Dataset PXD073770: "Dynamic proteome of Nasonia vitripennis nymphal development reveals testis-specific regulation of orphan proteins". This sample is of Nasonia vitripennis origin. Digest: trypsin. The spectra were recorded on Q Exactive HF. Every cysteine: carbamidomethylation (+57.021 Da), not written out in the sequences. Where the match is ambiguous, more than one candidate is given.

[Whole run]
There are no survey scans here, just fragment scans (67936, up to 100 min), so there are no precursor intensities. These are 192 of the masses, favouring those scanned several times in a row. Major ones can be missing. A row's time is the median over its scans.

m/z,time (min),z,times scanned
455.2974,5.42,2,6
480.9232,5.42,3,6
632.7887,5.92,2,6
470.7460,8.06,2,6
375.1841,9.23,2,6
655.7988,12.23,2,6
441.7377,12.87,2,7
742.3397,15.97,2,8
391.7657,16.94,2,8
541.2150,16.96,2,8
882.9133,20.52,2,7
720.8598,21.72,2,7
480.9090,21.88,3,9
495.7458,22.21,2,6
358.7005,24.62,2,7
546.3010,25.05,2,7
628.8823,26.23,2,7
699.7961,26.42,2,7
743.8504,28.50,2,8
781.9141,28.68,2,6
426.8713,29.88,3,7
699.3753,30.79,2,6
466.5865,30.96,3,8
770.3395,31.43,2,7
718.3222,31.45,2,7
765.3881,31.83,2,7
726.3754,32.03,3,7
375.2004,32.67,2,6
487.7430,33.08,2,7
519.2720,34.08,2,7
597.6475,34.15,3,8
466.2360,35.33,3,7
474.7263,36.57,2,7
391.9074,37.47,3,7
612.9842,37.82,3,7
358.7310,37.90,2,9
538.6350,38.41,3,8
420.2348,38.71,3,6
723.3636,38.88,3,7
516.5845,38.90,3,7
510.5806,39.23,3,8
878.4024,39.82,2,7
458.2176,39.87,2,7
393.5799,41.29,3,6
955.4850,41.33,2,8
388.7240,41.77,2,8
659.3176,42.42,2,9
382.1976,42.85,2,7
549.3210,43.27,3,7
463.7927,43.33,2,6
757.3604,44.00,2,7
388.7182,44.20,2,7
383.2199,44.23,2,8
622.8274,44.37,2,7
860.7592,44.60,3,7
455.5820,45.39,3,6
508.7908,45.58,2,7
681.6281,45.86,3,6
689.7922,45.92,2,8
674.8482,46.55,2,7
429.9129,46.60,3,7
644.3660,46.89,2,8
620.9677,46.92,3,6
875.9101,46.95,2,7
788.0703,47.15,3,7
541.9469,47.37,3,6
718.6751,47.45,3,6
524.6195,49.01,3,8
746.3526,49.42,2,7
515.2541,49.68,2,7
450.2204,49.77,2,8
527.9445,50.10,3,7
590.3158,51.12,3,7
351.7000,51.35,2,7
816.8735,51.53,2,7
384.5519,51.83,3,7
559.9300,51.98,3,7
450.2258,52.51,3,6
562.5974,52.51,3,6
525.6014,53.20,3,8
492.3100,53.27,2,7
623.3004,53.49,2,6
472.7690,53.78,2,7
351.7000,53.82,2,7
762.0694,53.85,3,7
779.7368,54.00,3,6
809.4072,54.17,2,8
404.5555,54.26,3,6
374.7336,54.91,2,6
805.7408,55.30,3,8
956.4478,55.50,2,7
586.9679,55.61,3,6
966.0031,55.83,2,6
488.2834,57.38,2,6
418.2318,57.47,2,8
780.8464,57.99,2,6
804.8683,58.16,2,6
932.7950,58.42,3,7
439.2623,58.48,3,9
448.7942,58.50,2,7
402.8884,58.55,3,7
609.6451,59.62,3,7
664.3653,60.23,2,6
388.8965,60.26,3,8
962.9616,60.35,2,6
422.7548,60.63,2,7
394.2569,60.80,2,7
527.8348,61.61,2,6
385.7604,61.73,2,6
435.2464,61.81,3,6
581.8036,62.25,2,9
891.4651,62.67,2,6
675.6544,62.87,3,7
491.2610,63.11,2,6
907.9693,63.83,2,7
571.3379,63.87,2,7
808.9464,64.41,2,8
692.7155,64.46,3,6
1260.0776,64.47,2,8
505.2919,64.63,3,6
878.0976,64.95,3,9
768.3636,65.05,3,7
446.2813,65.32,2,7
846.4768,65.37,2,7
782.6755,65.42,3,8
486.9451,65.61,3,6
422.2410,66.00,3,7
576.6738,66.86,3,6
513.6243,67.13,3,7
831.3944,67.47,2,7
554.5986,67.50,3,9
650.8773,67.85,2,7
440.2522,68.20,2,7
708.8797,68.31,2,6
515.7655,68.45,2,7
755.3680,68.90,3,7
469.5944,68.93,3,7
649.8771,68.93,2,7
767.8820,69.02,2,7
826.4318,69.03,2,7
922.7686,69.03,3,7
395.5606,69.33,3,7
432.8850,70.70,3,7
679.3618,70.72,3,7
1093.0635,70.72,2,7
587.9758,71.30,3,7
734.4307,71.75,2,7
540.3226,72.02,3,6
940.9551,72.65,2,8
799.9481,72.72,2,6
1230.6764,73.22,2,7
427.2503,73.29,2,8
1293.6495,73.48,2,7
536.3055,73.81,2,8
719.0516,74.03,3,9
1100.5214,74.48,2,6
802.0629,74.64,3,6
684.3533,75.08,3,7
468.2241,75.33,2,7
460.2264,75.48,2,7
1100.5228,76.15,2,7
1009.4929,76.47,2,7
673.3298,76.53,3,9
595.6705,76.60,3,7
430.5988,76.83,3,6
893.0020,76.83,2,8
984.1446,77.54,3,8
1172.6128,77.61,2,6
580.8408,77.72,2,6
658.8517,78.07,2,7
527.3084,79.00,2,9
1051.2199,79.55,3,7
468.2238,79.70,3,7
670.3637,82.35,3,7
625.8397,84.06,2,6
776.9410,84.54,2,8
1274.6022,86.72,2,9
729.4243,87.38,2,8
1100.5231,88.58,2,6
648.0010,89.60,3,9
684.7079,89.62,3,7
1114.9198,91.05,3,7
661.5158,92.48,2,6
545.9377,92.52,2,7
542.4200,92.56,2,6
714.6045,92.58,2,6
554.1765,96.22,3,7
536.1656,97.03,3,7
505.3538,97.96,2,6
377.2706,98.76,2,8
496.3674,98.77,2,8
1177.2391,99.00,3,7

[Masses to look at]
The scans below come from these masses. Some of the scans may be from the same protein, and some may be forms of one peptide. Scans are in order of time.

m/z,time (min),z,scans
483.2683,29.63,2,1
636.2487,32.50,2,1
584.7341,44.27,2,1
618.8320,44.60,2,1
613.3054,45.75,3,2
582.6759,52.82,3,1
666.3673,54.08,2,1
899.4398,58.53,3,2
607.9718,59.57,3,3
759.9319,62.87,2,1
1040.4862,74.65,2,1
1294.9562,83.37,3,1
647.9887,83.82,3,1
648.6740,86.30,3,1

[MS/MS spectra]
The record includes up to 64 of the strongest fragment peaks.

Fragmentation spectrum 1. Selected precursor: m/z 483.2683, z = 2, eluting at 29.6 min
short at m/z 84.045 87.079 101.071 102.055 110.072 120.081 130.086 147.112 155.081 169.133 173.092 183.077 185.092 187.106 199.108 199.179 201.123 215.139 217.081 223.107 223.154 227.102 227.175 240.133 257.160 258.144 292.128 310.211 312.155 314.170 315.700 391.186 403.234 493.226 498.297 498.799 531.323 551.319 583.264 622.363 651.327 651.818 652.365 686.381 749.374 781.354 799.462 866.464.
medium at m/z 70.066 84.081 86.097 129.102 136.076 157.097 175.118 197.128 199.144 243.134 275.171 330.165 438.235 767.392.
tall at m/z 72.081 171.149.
Peak identities: 171.149 a2 | 72.081 V immonium | 767.392 y6 | 86.097 L/I immonium | 199.144 b2 | 136.076 Y immonium | 129.102 y1-18 | 438.235 y3 | 275.171 y2 | 84.081 K-17 immonium | 197.128 internal-TL-18 | 330.165 internal-DTL | 312.155 internal-DTL-18 | 652.365 y5 | 147.112 y1 | 258.144 y2-17 | 292.128 internal-YQ | 866.464 y7 | 215.139 internal-TL | 257.160 y2-18 | 551.319 y4 | 84.045 Q-17 immonium | 101.071 Q immonium | 130.086 y1-17 | 217.081 internal-DT | 314.170 b3 | 493.226 internal-DTLY
Peptide: VVDTLYQK
Assignment confidence: firm
Runners-up: none
Protein: PCI domain-containing protein (A0A7M6UV03)

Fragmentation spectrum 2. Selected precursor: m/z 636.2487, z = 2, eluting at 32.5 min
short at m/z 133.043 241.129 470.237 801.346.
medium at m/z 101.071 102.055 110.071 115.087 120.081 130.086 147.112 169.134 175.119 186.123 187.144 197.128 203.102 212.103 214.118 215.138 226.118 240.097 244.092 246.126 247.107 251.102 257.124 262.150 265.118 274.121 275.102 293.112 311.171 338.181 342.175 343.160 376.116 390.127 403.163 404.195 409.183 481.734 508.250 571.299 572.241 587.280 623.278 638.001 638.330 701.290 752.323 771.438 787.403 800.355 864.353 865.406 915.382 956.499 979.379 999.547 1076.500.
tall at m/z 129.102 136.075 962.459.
Peak identities: 136.075 Y immonium | 265.118 a2 | 701.290 y5 | 275.102 b2-18 | 915.382 y7-64 | 800.355 y6-64 | 979.379 y7 | 508.250 y4-64 | 102.055 a1 | 864.353 y6 | 390.127 b3-18 | 293.112 b2 | 409.183 y3 | 262.150 y2
Peptide: EYDYEYM[+15.9949]RS
Assignment confidence: firm
Runners-up: none
Protein: Multifunctional fusion protein (A0A7M7LJ07)
Probably mixed in: VPNPIESCTQK (2+, m/z 636.81): 147.112 y1 | 197.128 b2 | 311.171 b3 | 623.278 y5 | 752.323 y6 | 865.406 y7 | 962.459 y8 | 1076.500 y9

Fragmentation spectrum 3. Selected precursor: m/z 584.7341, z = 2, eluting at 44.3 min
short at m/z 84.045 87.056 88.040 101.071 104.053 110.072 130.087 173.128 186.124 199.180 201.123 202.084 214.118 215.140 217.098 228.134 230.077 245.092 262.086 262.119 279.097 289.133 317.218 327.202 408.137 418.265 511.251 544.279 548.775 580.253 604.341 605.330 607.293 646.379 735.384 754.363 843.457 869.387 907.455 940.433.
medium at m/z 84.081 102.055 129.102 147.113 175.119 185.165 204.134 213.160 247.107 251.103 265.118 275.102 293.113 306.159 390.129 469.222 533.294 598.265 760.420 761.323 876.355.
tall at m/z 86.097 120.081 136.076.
Against scan 2, this peptide measures about 103.03 Da lighter. The peaks in common include scan 2's b2. Moved by the same mass: scan 2's y3 to 306.159 (y2 here), y5 to 598.265 (y4 here), y6 to 761.323 (y5 here), y7 to 876.355 (y6 here).
Peak identities: 136.076 Y immonium | 598.265 y4 | 265.118 a2 | 469.222 y3 | 876.355 y6 | 175.119 y1 | 761.323 y5 | 275.102 b2-18 | 251.103 internal-YD-28 | 306.159 y2 | 390.129 b3-18 | 102.055 a1 | 293.113 b2 | 88.040 D immonium | 84.045 E-18 immonium | 279.097 internal-YD | 580.253 y4-18 | 104.053 M immonium | 408.137 b3 | 289.133 y2-17
Peptide: EYDYEYMR
Assignment confidence: firm
Runners-up: none
Protein: Multifunctional fusion protein (A0A7M7LJ07)
Probably mixed in: FNM[+15.9949]NLDTLGK (2+, m/z 584.79): 147.113 y1 | 204.134 y2 | 262.119 b2 | 317.218 y3 | 418.265 y4 | 533.294 y5 | 646.379 y6 | 760.420 y7 | 907.455 y8

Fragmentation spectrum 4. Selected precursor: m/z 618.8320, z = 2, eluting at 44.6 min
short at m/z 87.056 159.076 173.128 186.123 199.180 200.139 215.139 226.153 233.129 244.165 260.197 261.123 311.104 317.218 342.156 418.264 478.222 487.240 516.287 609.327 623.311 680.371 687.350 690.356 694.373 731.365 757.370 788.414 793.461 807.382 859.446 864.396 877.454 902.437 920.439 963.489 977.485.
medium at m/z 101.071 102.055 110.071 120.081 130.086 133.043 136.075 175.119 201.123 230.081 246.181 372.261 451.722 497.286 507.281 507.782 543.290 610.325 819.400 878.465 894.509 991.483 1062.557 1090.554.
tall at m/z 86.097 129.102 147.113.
Peak identities: 129.102 y1-18 | 86.097 L/I immonium | 147.113 y1 | 120.081 F immonium | 130.086 y1-17 | 991.483 b9 | 246.181 y2 | 543.290 b5 | 819.400 b7 | 1090.554 b10 | 451.722 b8-18^2 | 610.325 p-17^2 | 102.055 E immonium | 1062.557 a10 | 902.437 b8-18 | 920.439 b8 | 418.264 y4 | 963.489 a9 | 487.240 b9-18^2 | 694.373 y6 | 317.218 y3 | 690.356 b6
Peptide: RSLADFETAVK
Assignment confidence: firm
Runners-up: none
Protein: PCI domain-containing protein (A0A7M6UV03)

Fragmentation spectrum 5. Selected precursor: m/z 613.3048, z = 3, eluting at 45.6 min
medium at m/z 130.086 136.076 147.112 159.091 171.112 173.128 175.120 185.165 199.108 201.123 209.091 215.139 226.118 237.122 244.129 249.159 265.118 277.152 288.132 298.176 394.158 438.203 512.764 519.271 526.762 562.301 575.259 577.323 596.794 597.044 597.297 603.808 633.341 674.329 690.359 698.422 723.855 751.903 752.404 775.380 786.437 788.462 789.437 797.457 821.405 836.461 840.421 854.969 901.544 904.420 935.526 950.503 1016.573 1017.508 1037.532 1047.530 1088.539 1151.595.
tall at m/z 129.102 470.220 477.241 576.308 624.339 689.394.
Peak identities: 129.102 y1-18 | 226.118 b2-18 | 136.076 Y immonium | 575.259 y5 | 147.112 y1 | 244.129 b2 | 775.380 y7 | 130.086 y1-17 | 904.420 y8 | 821.405 b7 | 1017.508 y9 | 394.158 internal-TYE | 438.203 y4 | 1088.539 y10 | 674.329 y6 | 288.132 y5^2 | 840.421 y8-64
Peptide: DKTYEIALETVHSM[+15.9949]GK
Assignment confidence: firm
Runners-up: none
Protein: PCI domain-containing protein (A0A7M6UV03)
Probably mixed in: MDKAQIHDIVLVGGSTR (3+, m/z 614.00): 175.120 y1 | 477.241 y5 | 576.308 y6 | 689.394 y7 | 788.462 y8 | 901.544 y9 | 1016.573 y10 | 1151.595 b10

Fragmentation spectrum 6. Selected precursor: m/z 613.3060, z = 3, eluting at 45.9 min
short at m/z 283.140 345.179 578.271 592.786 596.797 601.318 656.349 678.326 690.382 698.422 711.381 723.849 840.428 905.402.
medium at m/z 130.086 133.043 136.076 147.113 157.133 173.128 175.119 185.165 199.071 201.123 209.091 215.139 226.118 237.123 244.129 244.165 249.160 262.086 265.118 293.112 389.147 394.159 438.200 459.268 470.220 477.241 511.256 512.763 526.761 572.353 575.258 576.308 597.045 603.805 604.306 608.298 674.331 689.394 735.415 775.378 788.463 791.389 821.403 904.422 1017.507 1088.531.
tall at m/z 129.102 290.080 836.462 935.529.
Same precursor as scan 5 and at about the same time. The peaks in common include that scan's y1, y4, y5, y6, y7, y8, y9 and y10.
Peak identities: 129.102 y1-18 | 226.118 b2-18 | 136.076 Y immonium | 147.113 y1 | 130.086 y1-17 | 575.258 y5 | 775.378 y7 | 244.129 b2 | 904.422 y8 | 394.159 internal-TYE | 438.200 y4 | 1017.507 y9 | 1088.531 y10 | 821.403 b7 | 674.331 y6 | 601.318 y11^2 | 345.179 b3 | 711.381 y7-64 | 840.428 y8-64
Peptide: DKTYEIALETVHSM[+15.9949]GK
Assignment confidence: firm
Runners-up: none
Protein: PCI domain-containing protein (A0A7M6UV03)
Probably mixed in: MDKAQIHDIVLVGGSTR (3+, m/z 614.00): 175.119 y1 | 477.241 y5 | 576.308 y6 | 689.394 y7 | 788.463 y8

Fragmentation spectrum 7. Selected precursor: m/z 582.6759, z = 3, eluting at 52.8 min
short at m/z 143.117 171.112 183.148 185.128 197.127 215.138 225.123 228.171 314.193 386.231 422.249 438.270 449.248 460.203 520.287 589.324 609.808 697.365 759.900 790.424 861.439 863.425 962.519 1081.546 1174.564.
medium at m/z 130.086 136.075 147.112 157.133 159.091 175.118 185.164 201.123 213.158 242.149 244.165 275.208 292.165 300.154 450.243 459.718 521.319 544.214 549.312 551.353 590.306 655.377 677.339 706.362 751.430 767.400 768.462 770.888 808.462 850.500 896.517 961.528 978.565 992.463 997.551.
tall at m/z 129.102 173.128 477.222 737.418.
Peak identities: 129.102 y1-18 | 737.418 y6 | 850.500 y7 | 136.075 Y immonium | 655.377 b6 | 147.112 y1 | 130.086 y1-17 | 896.517 b8 | 551.353 y4 | 961.528 y8-17 | 768.462 b7 | 275.208 y2 | 751.430 b7-17 | 978.565 y8 | 300.154 internal-LGE | 589.324 b11-18^2 | 438.270 y3 | 228.171 b2
Peptide: VKEQGILQLGELYKK
Assignment confidence: firm
Runners-up: none
Protein: PCI domain-containing protein (A0A7M6UV03)

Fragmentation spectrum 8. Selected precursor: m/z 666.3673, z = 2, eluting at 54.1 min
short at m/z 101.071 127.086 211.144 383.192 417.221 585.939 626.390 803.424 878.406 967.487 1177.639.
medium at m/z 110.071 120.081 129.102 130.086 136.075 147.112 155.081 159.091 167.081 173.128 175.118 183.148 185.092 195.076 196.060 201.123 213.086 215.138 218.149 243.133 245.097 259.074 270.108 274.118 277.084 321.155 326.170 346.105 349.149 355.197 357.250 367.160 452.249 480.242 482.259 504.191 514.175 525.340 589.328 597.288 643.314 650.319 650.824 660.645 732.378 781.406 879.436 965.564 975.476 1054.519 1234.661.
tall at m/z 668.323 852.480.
Peak identities: 852.480 y8 | 129.102 y1-18 | 367.160 b4 | 147.112 y1 | 480.242 b5 | 357.250 y3 | 1054.519 b11-18 | 452.249 a5 | 270.108 internal-GPD | 965.564 y9 | 525.340 y5 | 155.081 b2 | 589.328 y11^2 | 326.170 internal-PDL | 130.086 y1-17 | 1234.661 y12 | 975.476 b10 | 349.149 b4-18 | 626.390 y6 | 383.192 internal-GPDL | 127.086 a2 | 1177.639 y11
Peptide: PGPDLPETPAPLK
Assignment confidence: firm
Runners-up: none
Protein: Uncharacterized protein (A0A7M7Q159)
Probably mixed in: EM[+15.9949]SWIADTYAK (2+, m/z 665.80): 218.149 y2 | 277.084 b2 | 482.259 y4 | 597.288 y5 | 668.323 y6 | 781.406 y7 | 967.487 y8

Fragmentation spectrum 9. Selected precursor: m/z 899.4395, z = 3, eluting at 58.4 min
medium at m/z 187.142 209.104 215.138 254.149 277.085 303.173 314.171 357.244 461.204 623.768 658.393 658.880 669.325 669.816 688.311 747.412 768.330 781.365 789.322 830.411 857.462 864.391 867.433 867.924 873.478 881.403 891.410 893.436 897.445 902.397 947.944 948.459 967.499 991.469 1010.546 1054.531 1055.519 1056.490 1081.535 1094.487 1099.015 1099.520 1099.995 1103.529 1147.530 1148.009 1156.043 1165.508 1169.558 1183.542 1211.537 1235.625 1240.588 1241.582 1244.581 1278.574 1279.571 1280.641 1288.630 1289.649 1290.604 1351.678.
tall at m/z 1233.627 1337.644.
Peak identities: 1156.043 y20^2 | 1099.520 y19^2 iso1 | 991.469 y17^2 | 891.410 y15^2 | 254.149 b3-18 | 1099.015 y19^2 | 1147.530 y20-17^2 | 215.138 b2 | 893.436 p-17^3 | 688.311 y6 | 187.142 a2 | 947.944 y16^2 | 781.365 y13^2
Peptide: LTGLNSQSLGYGFVNYHRPEDAEK via the M+1 peak
Assignment confidence: good
Runners-up: none

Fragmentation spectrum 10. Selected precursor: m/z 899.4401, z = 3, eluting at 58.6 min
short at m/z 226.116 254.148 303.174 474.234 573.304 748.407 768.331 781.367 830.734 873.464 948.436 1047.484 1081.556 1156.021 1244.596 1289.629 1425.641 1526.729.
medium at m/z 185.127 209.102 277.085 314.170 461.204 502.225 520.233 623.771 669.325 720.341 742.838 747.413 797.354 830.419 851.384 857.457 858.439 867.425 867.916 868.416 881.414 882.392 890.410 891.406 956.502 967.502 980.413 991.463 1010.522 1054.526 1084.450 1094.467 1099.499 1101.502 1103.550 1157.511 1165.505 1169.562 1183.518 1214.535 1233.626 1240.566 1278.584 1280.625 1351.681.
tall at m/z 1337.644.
Peak identities: 1054.526 y19^2 | 1183.518 b21^2 | 623.771 b11^2 | 1010.522 y8 | 209.102 b2 | 502.225 b9^2 | 1351.681 y12 | 873.464 y7 | 1244.596 y22^2 | 1081.556 y9
Peptide: AHHENEAITNEVAAQAHLENWALK
Assignment confidence: tentative
Runners-up: none
Protein: Uncharacterized protein (A0A7M7Q159), if the peptide is right

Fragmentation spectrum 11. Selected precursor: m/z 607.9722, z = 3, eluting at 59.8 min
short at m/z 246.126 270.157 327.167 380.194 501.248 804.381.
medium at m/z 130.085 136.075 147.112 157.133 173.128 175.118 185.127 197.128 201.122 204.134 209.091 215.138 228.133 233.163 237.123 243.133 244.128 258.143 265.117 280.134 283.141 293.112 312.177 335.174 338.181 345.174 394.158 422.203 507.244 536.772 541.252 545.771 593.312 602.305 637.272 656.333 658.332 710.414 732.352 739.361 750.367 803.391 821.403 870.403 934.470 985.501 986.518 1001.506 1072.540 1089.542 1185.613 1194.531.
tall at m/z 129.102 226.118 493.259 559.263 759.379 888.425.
Compared with scan 5, this peptide measures about 16.00 Da lighter. Shared peaks include scan 5's b2, b7 and y1. Shifted by that mass, divided by the ion's charge: that scan's y4 to 422.203, y5 to 559.263, y5^2 to 280.134, y6 to 658.332, y7 to 759.379.
Peak identities: 129.102 y1-18 | 888.425 y8 | 559.263 y5 | 759.379 y7 | 226.118 b2-18 | 821.403 b7 | 1001.506 y9 | 1072.540 y10 | 265.117 internal-TY | 136.075 Y immonium | 244.128 b2 | 237.123 internal-TY-28 | 394.158 internal-TYE | 422.203 y4 | 658.332 y6 | 637.272 b5 | 750.367 b6 | 204.134 y2 | 293.112 internal-YE | 870.403 y8-18 | 147.112 y1 | 173.128 internal-TV-28 | 215.138 internal-EI-28 | 1185.613 y11 | 345.174 b3 | 243.133 internal-EI | 803.391 b7-18 | 280.134 y5^2 | 185.127 internal-IA | 593.312 y11^2 | 934.470 b8 | 335.174 y3 | 541.252 y5-18 | 536.772 y10^2 | 130.085 y1-17 | 602.305 p-17^3 | 732.352 b6-18 | 157.133 internal-IA-28 | 739.361 y13^2 | 507.244 internal-TYEI | 338.181 internal-TVH | 201.122 internal-TV | 501.248 y9^2 | 804.381 b7-17 | 327.167 b3-18 | 380.194 y7^2
Peptide: DKTYEIALETVHSMGK
Assignment confidence: firm
Runners-up: none
Protein: PCI domain-containing protein (A0A7M6UV03)

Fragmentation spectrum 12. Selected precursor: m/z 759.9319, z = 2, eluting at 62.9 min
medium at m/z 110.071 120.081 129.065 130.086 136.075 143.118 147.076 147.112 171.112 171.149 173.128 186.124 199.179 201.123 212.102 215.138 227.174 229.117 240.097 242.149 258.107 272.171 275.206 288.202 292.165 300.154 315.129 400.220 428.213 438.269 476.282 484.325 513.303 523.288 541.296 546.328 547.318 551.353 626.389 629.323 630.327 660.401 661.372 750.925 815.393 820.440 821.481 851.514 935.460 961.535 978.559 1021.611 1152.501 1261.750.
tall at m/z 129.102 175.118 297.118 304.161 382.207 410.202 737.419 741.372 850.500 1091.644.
Compared with scan 7, this peptide measures about 227.16 Da lighter. The peaks in common include that scan's y1, y2, y3, y4, y6, y7 and y8. Moved by the same mass: scan 7's b6 to 428.213 (b4 here), b7 to 541.296 (b5 here).
Peak identities: 1091.644 y9 | 129.102 y1-18 | 297.118 b3-18 | 410.202 b4-18 | 850.500 y7 | 737.419 y6 | 240.097 b2-18 | 1261.750 y11 | 978.559 y8 | 315.129 b3 | 147.112 y1 | 136.075 Y immonium | 750.925 p-18^2 | 961.535 y8-17 | 143.118 internal-GI-28 | 275.206 y2 | 258.107 b2 | 523.288 b5-18 | 199.179 internal-IL-28 | 428.213 b4 | 130.086 y1-17 | 551.353 y4 | 438.269 y3 | 242.149 internal-LQ | 292.165 internal-YK | 227.174 internal-IL | 171.112 internal-GI | 541.296 b5 | 300.154 internal-LGE | 546.328 y9^2
Peptide: EQGILQLGELYKK
Assignment confidence: firm
Runners-up: none
Protein: PCI domain-containing protein (A0A7M6UV03)
Probably mixed in: GKDVIIIGGGDTGCDCIATSLR (3+, m/z 760.04): 175.118 y1 | 186.124 b2 | 288.202 y2 | 400.220 b4 | 476.282 y4 | 513.303 b5 | 547.318 y5 | 626.389 b6 | 660.401 y6 | 935.460 y8

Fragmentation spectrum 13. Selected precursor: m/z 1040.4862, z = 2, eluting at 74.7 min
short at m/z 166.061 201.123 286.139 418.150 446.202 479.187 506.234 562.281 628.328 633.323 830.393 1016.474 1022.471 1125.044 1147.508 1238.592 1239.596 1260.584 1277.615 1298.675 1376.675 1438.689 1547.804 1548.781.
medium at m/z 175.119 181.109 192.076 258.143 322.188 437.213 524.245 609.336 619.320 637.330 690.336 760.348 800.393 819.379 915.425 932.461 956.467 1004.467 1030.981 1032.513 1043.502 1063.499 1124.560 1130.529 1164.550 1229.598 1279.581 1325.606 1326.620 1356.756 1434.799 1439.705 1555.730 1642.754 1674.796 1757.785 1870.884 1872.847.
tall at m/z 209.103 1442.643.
Peak identities: 209.103 b2 | 1442.643 y11 | 322.188 b3 | 1757.785 y14 | 1164.550 y9 | 1870.884 y15 | 1279.581 y10 | 1642.754 y13 | 437.213 b4 | 637.330 b6 | 619.320 b6-18 | 819.379 y6 | 932.461 y7 | 175.119 y1 | 524.245 b5 | 915.425 b8 | 690.336 y5 | 1063.499 y8 | 1555.730 y12 | 800.393 b7 | 1030.981 p-18^2 | 181.109 a2 | 1004.467 y16^2 | 609.336 a6 | 506.234 b5-18 | 562.281 y4 | 1147.508 b10 | 1260.584 b11 | 201.123 internal-SL | 1016.474 b9
Peptide: AHLDSLYDTMLEQNLCR via the M+1 peak
Assignment confidence: firm
Runners-up: none
Protein: PCI domain-containing protein (A0A7M6UV03)

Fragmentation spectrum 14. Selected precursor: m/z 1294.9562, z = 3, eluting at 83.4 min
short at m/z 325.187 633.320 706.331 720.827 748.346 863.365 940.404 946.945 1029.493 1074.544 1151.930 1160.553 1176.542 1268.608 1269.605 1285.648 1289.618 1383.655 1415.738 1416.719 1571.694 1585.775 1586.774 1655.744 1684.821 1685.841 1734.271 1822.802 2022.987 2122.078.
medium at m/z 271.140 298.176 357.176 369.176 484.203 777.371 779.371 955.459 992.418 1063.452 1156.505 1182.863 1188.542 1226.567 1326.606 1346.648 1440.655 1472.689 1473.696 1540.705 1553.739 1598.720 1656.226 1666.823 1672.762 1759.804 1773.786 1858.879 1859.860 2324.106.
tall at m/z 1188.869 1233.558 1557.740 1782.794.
Peak identities: 1557.740 y14 | 1233.558 y11 | 1063.452 y9 | 1759.804 y16 | 955.459 b18^2 | 1858.879 y17 | 1326.606 b13 | 1666.823 b16 | 1540.705 y14-17 | 1672.762 y15 | 779.371 y14^2 | 357.176 internal-LNE | 1553.739 b15 | 777.371 b15^2 | 992.418 y8 | 1346.648 y12 | 1156.505 b11 | 271.140 b3 | 2324.106 b22 | 1440.655 b14 | 748.346 y6 | 1176.542 y10 | 863.365 y7 | 633.320 y5 | 1269.605 y23-17^2 | 720.827 b14^2 | 325.187 internal-PNI | 946.945 b18-17^2 | 2022.987 b19 | 2122.078 b20 | 1655.744 y15-17
Peptide: AQAVSMTNHSEGINLLNEIVSDPNIGIAEDDEESIR via the M+2 peak
Assignment confidence: firm
Runners-up: none
Protein: PCI domain-containing protein (A0A7M6UV03)

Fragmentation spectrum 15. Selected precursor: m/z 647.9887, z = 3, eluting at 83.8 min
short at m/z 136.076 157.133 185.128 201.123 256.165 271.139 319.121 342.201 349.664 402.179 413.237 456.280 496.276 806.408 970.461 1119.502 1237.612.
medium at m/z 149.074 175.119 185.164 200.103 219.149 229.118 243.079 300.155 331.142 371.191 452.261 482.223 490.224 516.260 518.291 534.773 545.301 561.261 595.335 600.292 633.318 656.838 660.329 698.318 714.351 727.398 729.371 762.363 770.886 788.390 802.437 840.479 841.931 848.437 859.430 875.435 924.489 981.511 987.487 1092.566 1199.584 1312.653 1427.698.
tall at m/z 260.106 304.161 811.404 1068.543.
Peak identities: 304.161 y2 | 260.106 b2 | 1068.543 y10 | 811.404 y7 | 698.318 y6 | 331.142 b3 | 1199.584 y11 | 981.511 y9 | 561.261 y5 | 243.079 b2-17 | 371.191 internal-AALD | 714.351 y13^2 | 175.119 y1 | 300.155 internal-ALD | 229.118 internal-LD | 841.931 y16^2 | 656.838 y12^2 | 600.292 y11^2 | 490.224 y4 | 924.489 y8 | 534.773 y10^2 | 1427.698 y13 | 770.886 y14^2 | 1312.653 y12 | 200.103 internal-QA | 201.123 internal-LD-28 | 349.664 y6^2 | 157.133 internal-AL-28 | 402.179 b4 | 806.408 y15^2 | 256.165 internal-AAL | 185.128 internal-AL | 271.139 internal-QAA | 342.201 internal-LDL | 413.237 internal-ALDL
Peptide: MQAALDLMSGILHAADER
Assignment confidence: firm
Runners-up: none
Protein: PCI domain-containing protein (A0A7M6UV03)

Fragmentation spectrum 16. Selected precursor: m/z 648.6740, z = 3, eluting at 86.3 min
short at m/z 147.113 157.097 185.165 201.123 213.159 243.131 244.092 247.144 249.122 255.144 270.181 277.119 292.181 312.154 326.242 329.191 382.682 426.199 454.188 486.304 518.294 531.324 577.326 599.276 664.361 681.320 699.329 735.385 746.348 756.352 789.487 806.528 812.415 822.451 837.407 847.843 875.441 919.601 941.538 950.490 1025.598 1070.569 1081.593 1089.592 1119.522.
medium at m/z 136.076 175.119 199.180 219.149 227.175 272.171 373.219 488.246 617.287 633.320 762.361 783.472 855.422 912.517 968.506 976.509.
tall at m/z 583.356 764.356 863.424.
Peak identities: 764.356 y6 | 863.424 y7 | 617.287 y5 | 373.219 y3 | 488.246 y4 | 976.509 y8 | 968.506 b10 | 227.175 internal-LI | 855.422 b9 | 199.180 internal-LI-28 | 175.119 y1 | 219.149 internal-VF-28 | 272.171 y2 | 1089.592 y9 | 185.165 internal-VL-28 | 699.329 b7 | 255.144 y2-17 | 837.407 b9-18 | 157.097 b2 | 270.181 b3 | 756.352 b8 | 950.490 b10-18 | 1081.593 b11 | 249.122 internal-FE-28 | 277.119 internal-FE | 213.159 internal-VL | 382.682 y6^2 | 599.276 y5-18 | 247.144 internal-VF | 326.242 internal-VLI | 746.348 y6-18 | 244.092 internal-DQ | 681.320 b7-18
Peptide: GVLDQGEGVLIVFEDTPR
Assignment confidence: firm
Runners-up: none
Protein: PCI domain-containing protein (A0A7M6UV03)

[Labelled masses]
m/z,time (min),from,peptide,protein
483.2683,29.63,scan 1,VVDTLYQK,PCI domain-containing protein (A0A7M6UV03)
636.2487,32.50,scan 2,EYDYEYM[+15.9949]RS,Multifunctional fusion protein (A0A7M7LJ07)
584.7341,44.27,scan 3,EYDYEYMR,Multifunctional fusion protein (A0A7M7LJ07)
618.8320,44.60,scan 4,RSLADFETAVK,PCI domain-containing protein (A0A7M6UV03)
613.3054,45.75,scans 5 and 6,DKTYEIALETVHSM[+15.9949]GK,PCI domain-containing protein (A0A7M6UV03)
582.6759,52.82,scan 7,VKEQGILQLGELYKK,PCI domain-containing protein (A0A7M6UV03)
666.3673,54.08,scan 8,PGPDLPETPAPLK,Uncharacterized protein (A0A7M7Q159)
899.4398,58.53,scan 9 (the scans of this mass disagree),LTGLNSQSLGYGFVNYHRPEDAEK via the M+1 peak,-
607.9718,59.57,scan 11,DKTYEIALETVHSMGK,PCI domain-containing protein (A0A7M6UV03)
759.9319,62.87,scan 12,EQGILQLGELYKK,PCI domain-containing protein (A0A7M6UV03)
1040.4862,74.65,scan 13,AHLDSLYDTMLEQNLCR via the M+1 peak,PCI domain-containing protein (A0A7M6UV03)
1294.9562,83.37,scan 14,AQAVSMTNHSEGINLLNEIVSDPNIGIAEDDEESIR via the M+2 peak,PCI domain-containing protein (A0A7M6UV03)
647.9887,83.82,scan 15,MQAALDLMSGILHAADER,PCI domain-containing protein (A0A7M6UV03)
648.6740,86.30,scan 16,GVLDQGEGVLIVFEDTPR,PCI domain-containing protein (A0A7M6UV03)

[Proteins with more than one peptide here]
- Scans 1, 4, 5, 6, 7, 11, 12, 13, 14, 15 and 16: 9 peptides of PCI domain-containing protein (A0A7M6UV03). These scans cover residues 10-60, 207-224, 298-308, 322-338 and 377-418 of its 423 residues.
- Scans 2 and 3: 2 peptides of Multifunctional fusion protein (A0A7M7LJ07). These scans cover residues 560-568 of its 568 residues.